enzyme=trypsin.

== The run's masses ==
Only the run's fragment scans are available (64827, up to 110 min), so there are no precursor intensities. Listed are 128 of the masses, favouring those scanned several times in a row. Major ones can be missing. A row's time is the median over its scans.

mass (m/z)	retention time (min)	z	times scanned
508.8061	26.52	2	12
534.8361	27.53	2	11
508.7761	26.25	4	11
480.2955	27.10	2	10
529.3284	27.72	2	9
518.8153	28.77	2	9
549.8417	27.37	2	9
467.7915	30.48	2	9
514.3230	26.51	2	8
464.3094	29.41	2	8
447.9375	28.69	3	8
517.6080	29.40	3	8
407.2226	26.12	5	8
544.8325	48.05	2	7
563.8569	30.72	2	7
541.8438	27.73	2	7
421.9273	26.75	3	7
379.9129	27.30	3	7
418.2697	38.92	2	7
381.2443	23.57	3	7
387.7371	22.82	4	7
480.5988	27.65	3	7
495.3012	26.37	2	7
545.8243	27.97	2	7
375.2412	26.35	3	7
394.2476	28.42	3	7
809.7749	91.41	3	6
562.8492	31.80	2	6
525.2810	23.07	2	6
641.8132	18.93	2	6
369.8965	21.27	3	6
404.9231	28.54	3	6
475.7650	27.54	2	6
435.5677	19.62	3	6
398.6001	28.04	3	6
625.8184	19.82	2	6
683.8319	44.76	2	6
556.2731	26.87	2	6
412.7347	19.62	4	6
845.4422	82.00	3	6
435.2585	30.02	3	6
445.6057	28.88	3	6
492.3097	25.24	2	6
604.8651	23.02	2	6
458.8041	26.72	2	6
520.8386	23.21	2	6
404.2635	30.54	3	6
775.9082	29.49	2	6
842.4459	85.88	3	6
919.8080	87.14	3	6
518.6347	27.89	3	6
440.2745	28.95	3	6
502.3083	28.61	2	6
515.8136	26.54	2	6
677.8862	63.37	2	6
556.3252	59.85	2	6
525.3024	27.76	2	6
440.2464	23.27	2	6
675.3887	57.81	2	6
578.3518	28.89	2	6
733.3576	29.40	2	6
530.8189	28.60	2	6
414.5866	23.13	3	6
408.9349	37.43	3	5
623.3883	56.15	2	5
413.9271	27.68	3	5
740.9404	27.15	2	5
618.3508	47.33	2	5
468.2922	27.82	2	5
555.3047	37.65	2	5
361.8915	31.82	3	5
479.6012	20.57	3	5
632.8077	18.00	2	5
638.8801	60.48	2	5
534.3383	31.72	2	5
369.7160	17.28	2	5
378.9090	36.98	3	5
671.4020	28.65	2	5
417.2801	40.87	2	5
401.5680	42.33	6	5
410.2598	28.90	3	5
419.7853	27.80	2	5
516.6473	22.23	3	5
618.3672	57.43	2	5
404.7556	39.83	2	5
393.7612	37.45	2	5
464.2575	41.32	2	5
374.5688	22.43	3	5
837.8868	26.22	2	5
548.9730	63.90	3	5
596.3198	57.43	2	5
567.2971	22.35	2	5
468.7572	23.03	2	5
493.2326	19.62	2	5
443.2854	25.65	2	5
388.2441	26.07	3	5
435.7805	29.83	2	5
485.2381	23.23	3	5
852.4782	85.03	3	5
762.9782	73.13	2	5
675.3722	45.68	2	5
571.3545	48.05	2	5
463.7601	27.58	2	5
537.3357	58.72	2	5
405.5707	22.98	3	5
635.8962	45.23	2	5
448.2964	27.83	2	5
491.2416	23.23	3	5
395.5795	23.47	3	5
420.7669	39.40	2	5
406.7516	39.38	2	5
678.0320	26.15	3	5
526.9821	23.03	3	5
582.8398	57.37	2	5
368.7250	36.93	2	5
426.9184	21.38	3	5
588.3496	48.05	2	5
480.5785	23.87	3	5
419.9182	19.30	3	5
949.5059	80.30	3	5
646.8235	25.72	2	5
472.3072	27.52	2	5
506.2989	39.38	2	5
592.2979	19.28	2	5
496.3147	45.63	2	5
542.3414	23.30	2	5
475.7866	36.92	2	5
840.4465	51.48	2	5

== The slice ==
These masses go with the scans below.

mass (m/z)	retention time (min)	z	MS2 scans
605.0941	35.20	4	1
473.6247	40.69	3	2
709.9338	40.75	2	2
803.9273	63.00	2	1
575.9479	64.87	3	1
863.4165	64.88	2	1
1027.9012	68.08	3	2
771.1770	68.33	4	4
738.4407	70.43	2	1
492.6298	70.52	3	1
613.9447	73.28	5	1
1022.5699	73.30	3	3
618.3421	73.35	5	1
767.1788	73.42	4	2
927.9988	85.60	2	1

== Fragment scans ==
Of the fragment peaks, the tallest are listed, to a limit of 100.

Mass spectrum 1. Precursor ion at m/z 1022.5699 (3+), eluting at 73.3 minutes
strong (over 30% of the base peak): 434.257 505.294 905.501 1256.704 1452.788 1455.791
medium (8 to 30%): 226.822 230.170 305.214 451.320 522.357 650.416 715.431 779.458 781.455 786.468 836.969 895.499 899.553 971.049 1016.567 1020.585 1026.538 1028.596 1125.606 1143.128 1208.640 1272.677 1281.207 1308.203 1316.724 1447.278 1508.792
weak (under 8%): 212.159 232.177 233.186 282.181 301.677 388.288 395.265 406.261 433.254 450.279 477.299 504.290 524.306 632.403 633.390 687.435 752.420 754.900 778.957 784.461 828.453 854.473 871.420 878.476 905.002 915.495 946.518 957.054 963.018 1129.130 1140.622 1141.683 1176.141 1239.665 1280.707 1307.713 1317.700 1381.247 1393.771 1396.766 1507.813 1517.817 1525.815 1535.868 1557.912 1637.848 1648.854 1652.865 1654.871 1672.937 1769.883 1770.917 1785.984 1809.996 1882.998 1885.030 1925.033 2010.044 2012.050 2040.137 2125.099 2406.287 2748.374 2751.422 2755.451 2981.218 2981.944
Matched peaks: 451.320 [y1+], 522.357 [y2+], 650.416 [y3+], 781.455 [y4+], 895.499 [y5+], 1026.538 [y6+], 1125.606 [y7+], 1557.912 [y8+], 779.458 [y8++], 1672.937 [y9+], 836.969 [y9++], 1809.996 [y10+], 905.501 [y10++], 1925.033 [y11+], 963.018 [y11++], 1140.622 [y14++], 1176.141 [y15++], 1281.207 [y17++], 854.473 [y17+++], 1316.724 [y18++], 434.257 [b1+], 505.294 [b2+], 715.431 [b4+], 786.468 [b5+], 899.553 [b6+], 1028.596 [b7+], 1141.683 [b8+], 1256.704 [b9+], 1393.771 [b10+], 1508.792 [b11+], 754.900 [b11++], 971.049 [b12++], 1020.585 [b13++], 1143.128 [b15++], 1208.640 [b16++], 1272.677 [b17++], 1308.203 [b18++], 632.403 [y3-H2O+], 633.390 [y3-NH3+], 878.476 [y5-NH3+], 828.453 [y9-NH3++], 1307.713 [y18-H2O++], 406.261 [a1+], 477.299 [a2+], 687.435 [a4+], 1016.567 [p-H2O+++], 282.181 [internal APL], 395.265 [internal PLAI], 524.306 [internal PLAIE], 784.461 [internal HDK[+304.2071]V], 305.214 [tag ion]
Matches:
- [+304.2071]-EAPLAIELDHDK[+304.2071]VMNMQAK[+304.2071]: 99%

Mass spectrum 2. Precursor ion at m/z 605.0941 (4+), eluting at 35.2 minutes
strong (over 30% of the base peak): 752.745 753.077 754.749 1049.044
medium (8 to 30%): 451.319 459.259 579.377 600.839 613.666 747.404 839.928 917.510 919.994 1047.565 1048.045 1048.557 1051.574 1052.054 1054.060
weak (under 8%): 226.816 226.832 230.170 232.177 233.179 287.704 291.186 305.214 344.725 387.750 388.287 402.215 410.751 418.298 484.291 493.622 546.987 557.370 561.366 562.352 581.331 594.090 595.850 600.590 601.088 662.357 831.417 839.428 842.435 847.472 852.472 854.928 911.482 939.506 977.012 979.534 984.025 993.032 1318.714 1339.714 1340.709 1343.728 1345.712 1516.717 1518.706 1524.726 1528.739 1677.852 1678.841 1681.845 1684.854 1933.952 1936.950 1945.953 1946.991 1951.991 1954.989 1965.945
Matched peaks: 451.319 [y1+], 579.377 [y2+], 852.472 [y5+], 939.506 [y6+], 418.298 [b1+], 287.704 [b2++], 344.725 [b3++], 917.510 [b5+], 459.259 [b5++], 493.622 [b7+++], 919.994 [b11++], 613.666 [b11+++], 984.025 [b12++], 561.366 [y2-H2O+], 562.352 [y2-NH3+], 557.370 [b2-NH3+], 911.482 [b11-NH3++], 600.590 [p-H2O++++], 600.839 [p-NH3++++], 305.214 [tag ion], 601.088 [p-NH3++++ isotope]
Matches:
- [+304.2071]-IRNNDK[+304.2071]ESTGDQK[+304.2071]: 99%

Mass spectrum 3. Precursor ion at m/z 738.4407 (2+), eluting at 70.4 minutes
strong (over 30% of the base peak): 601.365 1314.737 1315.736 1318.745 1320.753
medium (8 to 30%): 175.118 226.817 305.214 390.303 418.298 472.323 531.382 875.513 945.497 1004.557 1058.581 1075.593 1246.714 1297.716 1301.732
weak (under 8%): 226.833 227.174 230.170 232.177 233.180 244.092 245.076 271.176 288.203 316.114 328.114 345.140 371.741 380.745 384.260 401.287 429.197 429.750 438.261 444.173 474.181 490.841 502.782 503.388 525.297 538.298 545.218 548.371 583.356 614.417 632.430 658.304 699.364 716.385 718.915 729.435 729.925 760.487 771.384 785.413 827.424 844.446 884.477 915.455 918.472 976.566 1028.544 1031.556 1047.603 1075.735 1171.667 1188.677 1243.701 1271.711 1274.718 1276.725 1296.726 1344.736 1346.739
Matched peaks: 175.118 [y1+], 288.203 [y2+], 401.287 [y3+], 472.323 [y4+], 601.365 [y5+], 716.385 [y6+], 844.446 [y7+], 945.497 [y8+], 1058.581 [y9+], 418.298 [b1+], 531.382 [b2+], 632.430 [b3+], 760.487 [b4+], 875.513 [b5+], 1004.557 [b6+], 1075.593 [b7+], 1188.677 [b8+], 271.176 [y2-NH3+], 384.260 [y3-NH3+], 583.356 [y5-H2O+], 699.364 [y6-NH3+], 827.424 [y7-NH3+], 614.417 [b3-H2O+], 390.303 [a1+], 503.388 [a2+], 976.566 [a6+], 1047.603 [a7+], 729.435 [p-H2O++], 729.925 [p-NH3++], 227.174 [internal IL], 244.092 [internal QD], 245.076 [internal DE], 316.114 [internal DEA], 345.140 [internal TQD], 429.197 [internal DEAI], 444.173 [internal QDEA], 474.181 [internal TQDE], 305.214 [tag ion]
Matches:
- [+304.2071]-LITQDEAILR: 99%

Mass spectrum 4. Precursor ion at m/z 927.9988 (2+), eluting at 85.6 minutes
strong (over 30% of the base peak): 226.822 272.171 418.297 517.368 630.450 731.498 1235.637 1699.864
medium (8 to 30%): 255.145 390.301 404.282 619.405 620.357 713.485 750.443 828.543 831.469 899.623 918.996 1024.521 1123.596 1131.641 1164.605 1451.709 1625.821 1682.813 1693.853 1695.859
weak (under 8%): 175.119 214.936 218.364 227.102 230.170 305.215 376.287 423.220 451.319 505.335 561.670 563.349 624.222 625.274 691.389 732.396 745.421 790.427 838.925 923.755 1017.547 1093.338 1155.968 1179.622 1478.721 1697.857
Matched peaks: 175.119 [y1+], 272.171 [y2+], 732.396 [y6+], 831.469 [y7+], 1164.605 [y10+], 1235.637 [y11+], 1451.709 [y13+], 404.282 [b1+], 505.335 [b2+], 620.357 [b3+], 691.389 [b4+], 1024.521 [b7+], 1123.596 [b8+], 255.145 [y2-NH3+], 376.287 [a1+], 918.996 [p-H2O++], 305.215 [tag ion]
Matches:
- [+304.2071]-VTDAGFEVFALEPR: 99%

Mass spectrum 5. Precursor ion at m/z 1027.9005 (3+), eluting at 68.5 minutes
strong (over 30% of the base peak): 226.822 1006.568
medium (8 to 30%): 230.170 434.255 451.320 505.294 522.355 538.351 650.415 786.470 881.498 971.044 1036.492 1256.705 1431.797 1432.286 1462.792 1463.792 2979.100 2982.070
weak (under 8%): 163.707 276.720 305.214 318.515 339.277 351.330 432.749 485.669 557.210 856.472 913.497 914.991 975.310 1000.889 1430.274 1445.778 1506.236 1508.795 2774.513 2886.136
Against scan 1, this peptide measures about 15.99 Da heavier. The peaks in common include that scan's b2+, b5+, b9+, b11+, b12++, y1+, y2+ and y3+. Moved by the same mass, divided by the ion's charge: that scan's y10++ to 913.497.
Matched peaks: 451.320 [y1+], 522.355 [y2+], 650.415 [y3+], 913.497 [y10++], 434.255 [b1+], 505.294 [b2+], 786.470 [b5+], 1256.705 [b9+], 1508.795 [b11+], 971.044 [b12++], 881.498 [y10-CH4SO++], 1006.568 [p-CH4SO+++], 305.214 [tag ion]
Matches:
- [+304.2071]-EAPLAIELDHDK[+304.2071]VMNM[+15.9949]QAK[+304.2071]: 50%
- [+304.2071]-EAPLAIELDHDK[+304.2071]VM[+15.9949]NMQAK[+304.2071]: 45%
Localization is not certain.

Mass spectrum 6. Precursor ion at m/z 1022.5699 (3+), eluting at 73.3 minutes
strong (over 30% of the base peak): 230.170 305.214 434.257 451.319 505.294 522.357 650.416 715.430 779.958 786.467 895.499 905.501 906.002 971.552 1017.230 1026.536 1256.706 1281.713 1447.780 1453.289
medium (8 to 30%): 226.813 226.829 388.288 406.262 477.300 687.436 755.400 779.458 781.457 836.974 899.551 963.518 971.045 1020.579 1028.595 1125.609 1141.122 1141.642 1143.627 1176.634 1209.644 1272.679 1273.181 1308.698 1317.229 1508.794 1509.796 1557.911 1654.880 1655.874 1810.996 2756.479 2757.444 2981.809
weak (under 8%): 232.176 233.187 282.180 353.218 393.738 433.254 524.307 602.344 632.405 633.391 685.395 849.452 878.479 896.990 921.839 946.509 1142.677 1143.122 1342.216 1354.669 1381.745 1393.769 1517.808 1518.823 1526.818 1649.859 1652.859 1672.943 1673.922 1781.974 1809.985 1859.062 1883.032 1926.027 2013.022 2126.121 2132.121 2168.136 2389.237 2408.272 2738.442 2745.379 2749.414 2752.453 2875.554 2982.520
The same precursor as scan 1 and at about the same time. Shared peaks include scan 1's y6+, y7+, y8+, y8++, y9+, y9++, y10+ and y10++.
Matched peaks: 451.319 [y1+], 522.357 [y2+], 650.416 [y3+], 781.457 [y4+], 895.499 [y5+], 1026.536 [y6+], 1125.609 [y7+], 1557.911 [y8+], 779.458 [y8++], 1672.943 [y9+], 836.974 [y9++], 1809.985 [y10+], 905.501 [y10++], 434.257 [b1+], 505.294 [b2+], 602.344 [b3+], 715.430 [b4+], 786.467 [b5+], 899.551 [b6+], 1028.595 [b7+], 1256.706 [b9+], 1393.769 [b10+], 1508.794 [b11+], 971.045 [b12++], 1020.579 [b13++], 1143.122 [b15++], 1272.679 [b17++], 632.405 [y3-H2O+], 633.391 [y3-NH3+], 878.479 [y5-NH3+], 896.990 [y10-NH3++], 406.262 [a1+], 477.300 [a2+], 687.436 [a4+], 282.180 [internal APL], 353.218 [internal APLA], 524.307 [internal PLAIE], 685.395 [internal HDK[+304.2071]], 305.214 [tag ion], 779.958 [y8++ isotope], 906.002 [y10++ isotope], 971.552 [b12++ isotope], 1273.181 [b17++ isotope], 1509.796 [b11+ isotope], 1810.996 [y10+ isotope]
Matches:
- [+304.2071]-EAPLAIELDHDK[+304.2071]VMNMQAK[+304.2071]: 98%

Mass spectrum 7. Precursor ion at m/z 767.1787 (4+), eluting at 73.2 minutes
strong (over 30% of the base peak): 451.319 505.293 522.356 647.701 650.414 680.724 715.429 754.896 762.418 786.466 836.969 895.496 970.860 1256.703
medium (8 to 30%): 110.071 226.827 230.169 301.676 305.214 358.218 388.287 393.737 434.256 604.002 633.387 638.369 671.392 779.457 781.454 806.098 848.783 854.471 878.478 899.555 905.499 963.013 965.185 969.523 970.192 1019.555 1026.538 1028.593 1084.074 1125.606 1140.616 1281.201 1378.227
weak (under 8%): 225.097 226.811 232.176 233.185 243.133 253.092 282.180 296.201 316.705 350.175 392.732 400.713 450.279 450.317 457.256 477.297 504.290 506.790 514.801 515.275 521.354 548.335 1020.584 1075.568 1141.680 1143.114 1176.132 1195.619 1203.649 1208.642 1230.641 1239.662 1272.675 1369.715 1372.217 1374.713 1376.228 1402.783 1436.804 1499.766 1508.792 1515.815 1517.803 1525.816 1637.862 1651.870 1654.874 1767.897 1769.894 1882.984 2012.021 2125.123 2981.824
Same neutral mass as scan 1, in a different charge state and at about the same time. The peaks in common include that scan's y8++, y9++, y10++, y11++, y14++, y15++, y17++ and y17+++.
Matched peaks: 451.319 [y1+], 522.356 [y2+], 650.414 [y3+], 781.454 [y4+], 895.496 [y5+], 1026.538 [y6+], 1125.606 [y7+], 779.457 [y8++], 836.969 [y9++], 905.499 [y10++], 604.002 [y10+++], 963.013 [y11++], 1019.555 [y12++], 1084.074 [y13++], 1140.616 [y14++], 1176.132 [y15++], 1281.201 [y17++], 854.471 [y17+++], 434.256 [b1+], 505.293 [b2+], 715.429 [b4+], 786.466 [b5+], 899.555 [b6+], 1028.593 [b7+], 1141.680 [b8+], 1256.703 [b9+], 1508.792 [b11+], 754.896 [b11++], 647.701 [b12+++], 1020.584 [b13++], 680.724 [b13+++], 1143.114 [b15++], 762.418 [b15+++], 1208.642 [b16++], 806.098 [b16+++], 1272.675 [b17++], 848.783 [b17+++], 633.387 [y3-NH3+], 878.478 [y5-NH3+], 1075.568 [y13-NH3++], 477.297 [a2+], 225.097 [internal DH-CO], 243.133 [internal IE], 253.092 [internal DH], 282.180 [internal APL], 548.335 [internal DK[+304.2071]], 110.071 [H immonium], 305.214 [tag ion]
Matches:
- [+304.2071]-EAPLAIELDHDK[+304.2071]VMNMQAK[+304.2071]: 99%

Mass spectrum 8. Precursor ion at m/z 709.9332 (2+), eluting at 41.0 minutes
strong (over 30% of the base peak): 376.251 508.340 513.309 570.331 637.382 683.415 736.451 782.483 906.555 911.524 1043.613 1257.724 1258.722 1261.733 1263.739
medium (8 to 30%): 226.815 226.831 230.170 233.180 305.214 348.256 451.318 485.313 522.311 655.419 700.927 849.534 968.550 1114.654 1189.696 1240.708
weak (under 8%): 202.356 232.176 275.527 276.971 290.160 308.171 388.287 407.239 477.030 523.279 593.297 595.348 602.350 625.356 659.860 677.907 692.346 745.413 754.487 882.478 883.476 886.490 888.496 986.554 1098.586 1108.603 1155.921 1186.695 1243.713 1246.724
Matched peaks: 451.318 [y1+], 508.340 [y2+], 637.382 [y3+], 736.451 [y4+], 849.534 [y5+], 906.555 [y6+], 1043.613 [y7+], 522.311 [y7++], 376.251 [b1+], 513.309 [b2+], 570.331 [b3+], 683.415 [b4+], 782.483 [b5+], 911.524 [b6+], 968.550 [b7+], 348.256 [a1+], 485.313 [a2+], 655.419 [a4+], 754.487 [a5+], 700.927 [p-H2O++], 308.171 [internal HGI], 407.239 [internal HGIV], 305.214 [tag ion]
Matches:
- [+304.2071]-AHGIVEGK[+304.2071]: 99%

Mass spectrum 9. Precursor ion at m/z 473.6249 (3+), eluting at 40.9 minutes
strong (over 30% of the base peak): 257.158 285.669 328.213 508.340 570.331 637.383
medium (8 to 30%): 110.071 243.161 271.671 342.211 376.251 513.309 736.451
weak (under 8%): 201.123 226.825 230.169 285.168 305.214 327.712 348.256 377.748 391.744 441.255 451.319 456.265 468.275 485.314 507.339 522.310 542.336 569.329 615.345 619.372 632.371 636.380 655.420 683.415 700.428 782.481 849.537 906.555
Same neutral mass as scan 8, at another charge and at about the same time. Recurring here: that scan's b5+, y1+, y2+, y3+, y4+, y5+, y6+ and y7++.
Matched peaks: 451.319 [y1+], 508.340 [y2+], 637.383 [y3+], 736.451 [y4+], 849.537 [y5+], 906.555 [y6+], 522.310 [y7++], 376.251 [b1+], 513.309 [b2+], 257.158 [b2++], 570.331 [b3+], 285.669 [b3++], 683.415 [b4+], 342.211 [b4++], 782.481 [b5+], 391.744 [b5++], 456.265 [b6++], 619.372 [y3-H2O+], 348.256 [a1+], 485.314 [a2+], 542.336 [a3+], 655.420 [a4+], 110.071 [H immonium], 305.214 [tag ion]
Matches:
- [+304.2071]-AHGIVEGK[+304.2071]: 99%

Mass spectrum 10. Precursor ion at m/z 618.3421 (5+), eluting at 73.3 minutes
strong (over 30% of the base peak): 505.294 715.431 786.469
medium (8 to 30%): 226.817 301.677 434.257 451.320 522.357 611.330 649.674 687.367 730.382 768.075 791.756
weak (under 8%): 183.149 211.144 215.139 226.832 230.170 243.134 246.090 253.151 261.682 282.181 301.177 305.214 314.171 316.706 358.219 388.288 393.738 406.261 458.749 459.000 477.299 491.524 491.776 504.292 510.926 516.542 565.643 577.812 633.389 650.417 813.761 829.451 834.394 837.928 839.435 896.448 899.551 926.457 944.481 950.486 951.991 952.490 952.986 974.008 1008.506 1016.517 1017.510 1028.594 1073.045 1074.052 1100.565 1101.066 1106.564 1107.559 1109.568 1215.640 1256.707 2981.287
Compared with scan 1, this peptide measures about 21.99 Da heavier. The peaks in common include scan 1's b4+, b5+, b6+, b7+, b9+, y1+, y2+ and y3+. Shifted by that mass, divided by the ion's charge: that scan's y11++ to 974.008.
Matched peaks: 451.320 [y1+], 522.357 [y2+], 261.682 [y2++], 650.417 [y3+], 565.643 [y9+++], 611.330 [y10+++], 974.008 [y11++], 649.674 [y11+++], 687.367 [y12+++], 730.382 [y13+++], 768.075 [y14+++], 791.756 [y15+++], 829.451 [y16+++], 434.257 [b1+], 505.294 [b2+], 715.431 [b4+], 786.469 [b5+], 899.551 [b6+], 1028.594 [b7+], 1256.707 [b9+], 633.389 [y3-NH3+], 406.261 [a1+], 477.299 [a2+], 183.149 [internal PL-CO], 211.144 [internal PL], 215.139 [internal IE-CO], 243.134 [internal IE], 246.090 [internal MN], 282.181 [internal APL], 314.171 [internal AIE], 305.214 [tag ion]
Matches:
- [+304.2071]-EAPLAIELDHDK[+304.2071]VMNMQAK[+304.2071] and a sodium ion in place of a proton (+21.982 Da), position not fixed by the fragments: 90%

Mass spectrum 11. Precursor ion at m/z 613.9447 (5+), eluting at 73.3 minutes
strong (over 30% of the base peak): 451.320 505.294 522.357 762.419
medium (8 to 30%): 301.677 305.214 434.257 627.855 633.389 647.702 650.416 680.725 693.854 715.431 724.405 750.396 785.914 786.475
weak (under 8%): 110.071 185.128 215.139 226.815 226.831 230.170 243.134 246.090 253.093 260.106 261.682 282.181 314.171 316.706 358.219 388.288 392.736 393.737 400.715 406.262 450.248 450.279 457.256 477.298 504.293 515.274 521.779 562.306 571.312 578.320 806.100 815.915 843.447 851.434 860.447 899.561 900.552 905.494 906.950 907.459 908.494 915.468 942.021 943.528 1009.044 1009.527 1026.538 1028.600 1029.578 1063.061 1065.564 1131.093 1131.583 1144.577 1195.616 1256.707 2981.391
The same neutral mass as scan 1, in a different charge state and at about the same time. Shared peaks include scan 1's b5+, b7+, b9+, y1+, y2+, y3+, y6+ and y10++.
Matched peaks: 451.320 [y1+], 522.357 [y2+], 261.682 [y2++], 650.416 [y3+], 1026.538 [y6+], 905.494 [y10++], 434.257 [b1+], 505.294 [b2+], 715.431 [b4+], 786.475 [b5+], 1028.600 [b7+], 1256.707 [b9+], 647.702 [b12+++], 680.725 [b13+++], 724.405 [b14+++], 762.419 [b15+++], 806.100 [b16+++], 633.389 [y3-NH3+], 406.262 [a1+], 477.298 [a2+], 185.128 [internal LA], 215.139 [internal IE-CO], 243.134 [internal IE], 246.090 [internal MN], 253.093 [internal DH], 260.106 [internal MQ], 282.181 [internal APL], 314.171 [internal AIE], 110.071 [H immonium], 305.214 [tag ion]
Matches:
- [+304.2071]-EAPLAIELDHDK[+304.2071]VMNMQAK[+304.2071]: 99%

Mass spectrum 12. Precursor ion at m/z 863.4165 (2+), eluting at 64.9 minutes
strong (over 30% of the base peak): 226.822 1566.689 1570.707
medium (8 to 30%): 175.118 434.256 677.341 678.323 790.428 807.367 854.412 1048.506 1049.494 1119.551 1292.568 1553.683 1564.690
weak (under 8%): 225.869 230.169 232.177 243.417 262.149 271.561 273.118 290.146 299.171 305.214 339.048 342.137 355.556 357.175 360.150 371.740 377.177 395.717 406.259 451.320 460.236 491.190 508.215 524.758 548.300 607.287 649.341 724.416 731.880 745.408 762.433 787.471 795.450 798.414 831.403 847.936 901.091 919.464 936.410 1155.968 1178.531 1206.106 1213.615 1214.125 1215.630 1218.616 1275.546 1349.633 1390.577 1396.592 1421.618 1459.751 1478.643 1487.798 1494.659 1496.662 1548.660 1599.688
Matched peaks: 175.118 [y1+], 290.146 [y2+], 377.177 [y3+], 508.215 [y4+], 607.287 [y5+], 678.323 [y6+], 807.367 [y7+], 936.410 [y8+], 1049.494 [y9+], 1178.531 [y10+], 1292.568 [y11+], 434.256 [b1+], 548.300 [b2+], 677.341 [b3+], 790.428 [b4+], 919.464 [b5+], 1048.506 [b6+], 1119.551 [b7+], 1218.616 [b8+], 273.118 [y2-NH3+], 360.150 [y3-NH3+], 491.190 [y4-NH3+], 1275.546 [y11-NH3+], 406.259 [a1+], 649.341 [a3+], 762.433 [a4+], 854.412 [p-H2O++], 357.175 [internal NEL], 305.214 [tag ion]
Matches:
- [+304.2071]-ENELEEAVMSDR: 99%

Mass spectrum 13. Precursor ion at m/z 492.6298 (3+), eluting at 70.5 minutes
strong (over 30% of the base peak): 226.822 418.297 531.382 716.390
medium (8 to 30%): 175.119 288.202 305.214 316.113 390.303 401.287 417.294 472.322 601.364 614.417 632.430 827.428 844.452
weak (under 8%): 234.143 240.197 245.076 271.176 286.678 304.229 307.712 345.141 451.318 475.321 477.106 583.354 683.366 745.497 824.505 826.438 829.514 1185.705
Same neutral mass as scan 3, in a different charge state and at about the same time. Recurring here: scan 3's b3+, y1+, y2+, y3+, y4+, y5+, y6+ and y7+.
Matched peaks: 175.119 [y1+], 288.202 [y2+], 401.287 [y3+], 472.322 [y4+], 601.364 [y5+], 716.390 [y6+], 844.452 [y7+], 418.297 [b1+], 531.382 [b2+], 632.430 [b3+], 271.176 [y2-NH3+], 583.354 [y5-H2O+], 826.438 [y7-H2O+], 827.428 [y7-NH3+], 614.417 [b3-H2O+], 390.303 [a1+], 245.076 [internal DE], 316.113 [internal DEA], 345.141 [internal TQD], 305.214 [tag ion]
Matches:
- [+304.2071]-LITQDEAILR: 99%

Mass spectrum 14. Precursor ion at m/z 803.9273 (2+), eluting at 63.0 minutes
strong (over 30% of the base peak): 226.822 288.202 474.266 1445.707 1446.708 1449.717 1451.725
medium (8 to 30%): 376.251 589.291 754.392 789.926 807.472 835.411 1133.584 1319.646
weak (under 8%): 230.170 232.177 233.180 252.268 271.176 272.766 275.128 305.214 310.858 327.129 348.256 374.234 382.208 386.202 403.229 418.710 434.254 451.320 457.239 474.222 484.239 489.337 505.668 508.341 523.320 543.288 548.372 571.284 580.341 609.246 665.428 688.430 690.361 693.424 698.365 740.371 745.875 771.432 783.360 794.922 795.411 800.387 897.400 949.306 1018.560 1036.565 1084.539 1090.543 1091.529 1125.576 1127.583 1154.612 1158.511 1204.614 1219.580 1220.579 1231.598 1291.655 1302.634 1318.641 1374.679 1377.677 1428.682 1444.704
Matched peaks: 288.202 [y2+], 474.266 [y4+], 589.291 [y5+], 800.387 [y7+], 1084.539 [y10+], 1231.598 [y11+], 376.251 [b1+], 523.320 [b2+], 580.341 [b3+], 693.424 [b4+], 807.472 [b5+], 1018.560 [b7+], 1133.584 [b8+], 1319.646 [b10+], 271.176 [y2-NH3+], 457.239 [y4-NH3+], 571.284 [y5-H2O+], 783.360 [y7-NH3+], 897.400 [y8-NH3+], 1302.634 [b10-NH3+], 348.256 [a1+], 665.428 [a4+], 1291.655 [a10+], 794.922 [p-H2O++], 795.411 [p-NH3++], 327.129 [internal PNN[+0.9840]], 382.208 [internal GLNP], 305.214 [tag ion]
Matches:
- [+304.2071]-AFGLNPNN[+0.9840]GELR: 99%

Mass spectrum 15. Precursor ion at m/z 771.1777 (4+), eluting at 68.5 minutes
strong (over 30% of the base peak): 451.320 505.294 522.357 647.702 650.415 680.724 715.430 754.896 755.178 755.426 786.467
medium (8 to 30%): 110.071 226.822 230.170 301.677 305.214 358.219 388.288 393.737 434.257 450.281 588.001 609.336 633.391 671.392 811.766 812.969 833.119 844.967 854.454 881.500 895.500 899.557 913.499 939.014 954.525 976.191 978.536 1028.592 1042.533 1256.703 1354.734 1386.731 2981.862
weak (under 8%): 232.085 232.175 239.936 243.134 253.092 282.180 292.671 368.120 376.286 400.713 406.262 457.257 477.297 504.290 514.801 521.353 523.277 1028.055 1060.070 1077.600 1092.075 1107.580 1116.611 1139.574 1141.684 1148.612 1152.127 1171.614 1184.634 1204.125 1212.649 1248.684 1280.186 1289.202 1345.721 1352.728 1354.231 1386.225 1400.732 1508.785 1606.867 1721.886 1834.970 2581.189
Compared with scan 1, the neutral mass is about 15.99 Da heavier. The peaks in common include scan 1's b8+, b9+, b11+, b11++, y1+, y2+, y3+ and y5+. Shifted by that mass, divided by the ion's charge: scan 1's y6+ to 1042.533, y9++ to 844.967, y10++ to 913.499, y14++ to 1148.612, y17++ to 1289.202.
Matched peaks: 451.320 [y1+], 522.357 [y2+], 650.415 [y3+], 895.500 [y5+], 1042.533 [y6+], 844.967 [y9++], 913.499 [y10++], 609.336 [y10+++], 1092.075 [y13++], 1148.612 [y14++], 1289.202 [y17++], 434.257 [b1+], 505.294 [b2+], 715.430 [b4+], 786.467 [b5+], 899.557 [b6+], 1028.592 [b7+], 1141.684 [b8+], 1256.703 [b9+], 1508.785 [b11+], 754.896 [b11++], 647.702 [b12+++], 680.724 [b13+++], 633.391 [y3-NH3+], 978.536 [y6-CH4SO+], 1077.600 [y7-CH4SO+], 812.969 [y9-CH4SO++], 881.500 [y10-CH4SO++], 1060.070 [y13-CH4SO++], 1116.611 [y14-CH4SO++], 406.262 [a1+], 477.297 [a2+], 755.178 [p-CH4SO++++], 243.134 [internal IE], 253.092 [internal DH], 282.180 [internal APL], 368.120 [internal DHD], 110.071 [H immonium], 305.214 [tag ion], 755.426 [p-CH4SO++++ isotope]
Matches:
- [+304.2071]-EAPLAIELDHDK[+304.2071]VM[+15.9949]NMQAK[+304.2071]: 98%

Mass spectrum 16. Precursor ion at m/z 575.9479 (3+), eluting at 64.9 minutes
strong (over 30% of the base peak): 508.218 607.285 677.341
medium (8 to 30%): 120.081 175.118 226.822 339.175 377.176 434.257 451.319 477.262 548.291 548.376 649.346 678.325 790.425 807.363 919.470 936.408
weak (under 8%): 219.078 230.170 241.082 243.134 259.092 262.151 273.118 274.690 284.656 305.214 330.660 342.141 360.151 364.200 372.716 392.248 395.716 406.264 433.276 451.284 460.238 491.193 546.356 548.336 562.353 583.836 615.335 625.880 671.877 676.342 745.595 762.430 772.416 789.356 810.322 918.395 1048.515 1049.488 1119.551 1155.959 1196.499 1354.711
Same neutral mass as scan 12, at another charge and at about the same time. Shared peaks include scan 12's y1+, y3+, y4+, y5+, y6+, y7+, y8+ and y9+.
Matched peaks: 175.118 [y1+], 377.176 [y3+], 508.218 [y4+], 607.285 [y5+], 678.325 [y6+], 807.363 [y7+], 936.408 [y8+], 1049.488 [y9+], 434.257 [b1+], 548.291 [b2+], 677.341 [b3+], 790.425 [b4+], 919.470 [b5+], 1048.515 [b6+], 1119.551 [b7+], 273.118 [y2-NH3+], 360.151 [y3-NH3+], 491.193 [y4-NH3+], 330.660 [y6-H2O++], 789.356 [y7-H2O+], 918.395 [y8-H2O+], 772.416 [b4-H2O+], 406.264 [a1+], 649.346 [a3+], 762.430 [a4+], 219.078 [internal MS], 241.082 [internal EE-H2O], 243.134 [internal EL], 259.092 [internal EE], 305.214 [tag ion]
Matches:
- [+304.2071]-ENELEEAVMSDR: 99%

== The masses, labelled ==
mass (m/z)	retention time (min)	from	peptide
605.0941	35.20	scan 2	[+304.2071]-IRNNDK[+304.2071]ESTGDQK[+304.2071]
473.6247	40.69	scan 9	[+304.2071]-AHGIVEGK[+304.2071]
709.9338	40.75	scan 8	[+304.2071]-AHGIVEGK[+304.2071]
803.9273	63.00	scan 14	[+304.2071]-AFGLNPNN[+0.9840]GELR
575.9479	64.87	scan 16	[+304.2071]-ENELEEAVMSDR
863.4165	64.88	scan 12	[+304.2071]-ENELEEAVMSDR
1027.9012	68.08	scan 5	[+304.2071]-EAPLAIELDHDK[+304.2071]VMNM[+15.9949]QAK[+304.2071] (site uncertain)
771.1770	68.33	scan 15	[+304.2071]-EAPLAIELDHDK[+304.2071]VM[+15.9949]NMQAK[+304.2071]
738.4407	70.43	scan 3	[+304.2071]-LITQDEAILR
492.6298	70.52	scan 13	[+304.2071]-LITQDEAILR
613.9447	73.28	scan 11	[+304.2071]-EAPLAIELDHDK[+304.2071]VMNMQAK[+304.2071]
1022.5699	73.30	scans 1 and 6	[+304.2071]-EAPLAIELDHDK[+304.2071]VMNMQAK[+304.2071]
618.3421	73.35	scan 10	[+304.2071]-EAPLAIELDHDK[+304.2071]VMNMQAK[+304.2071] plus a sodium ion in place of a proton (+21.982 Da), site not determined
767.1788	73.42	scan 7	[+304.2071]-EAPLAIELDHDK[+304.2071]VMNMQAK[+304.2071]
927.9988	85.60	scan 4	[+304.2071]-VTDAGFEVFALEPR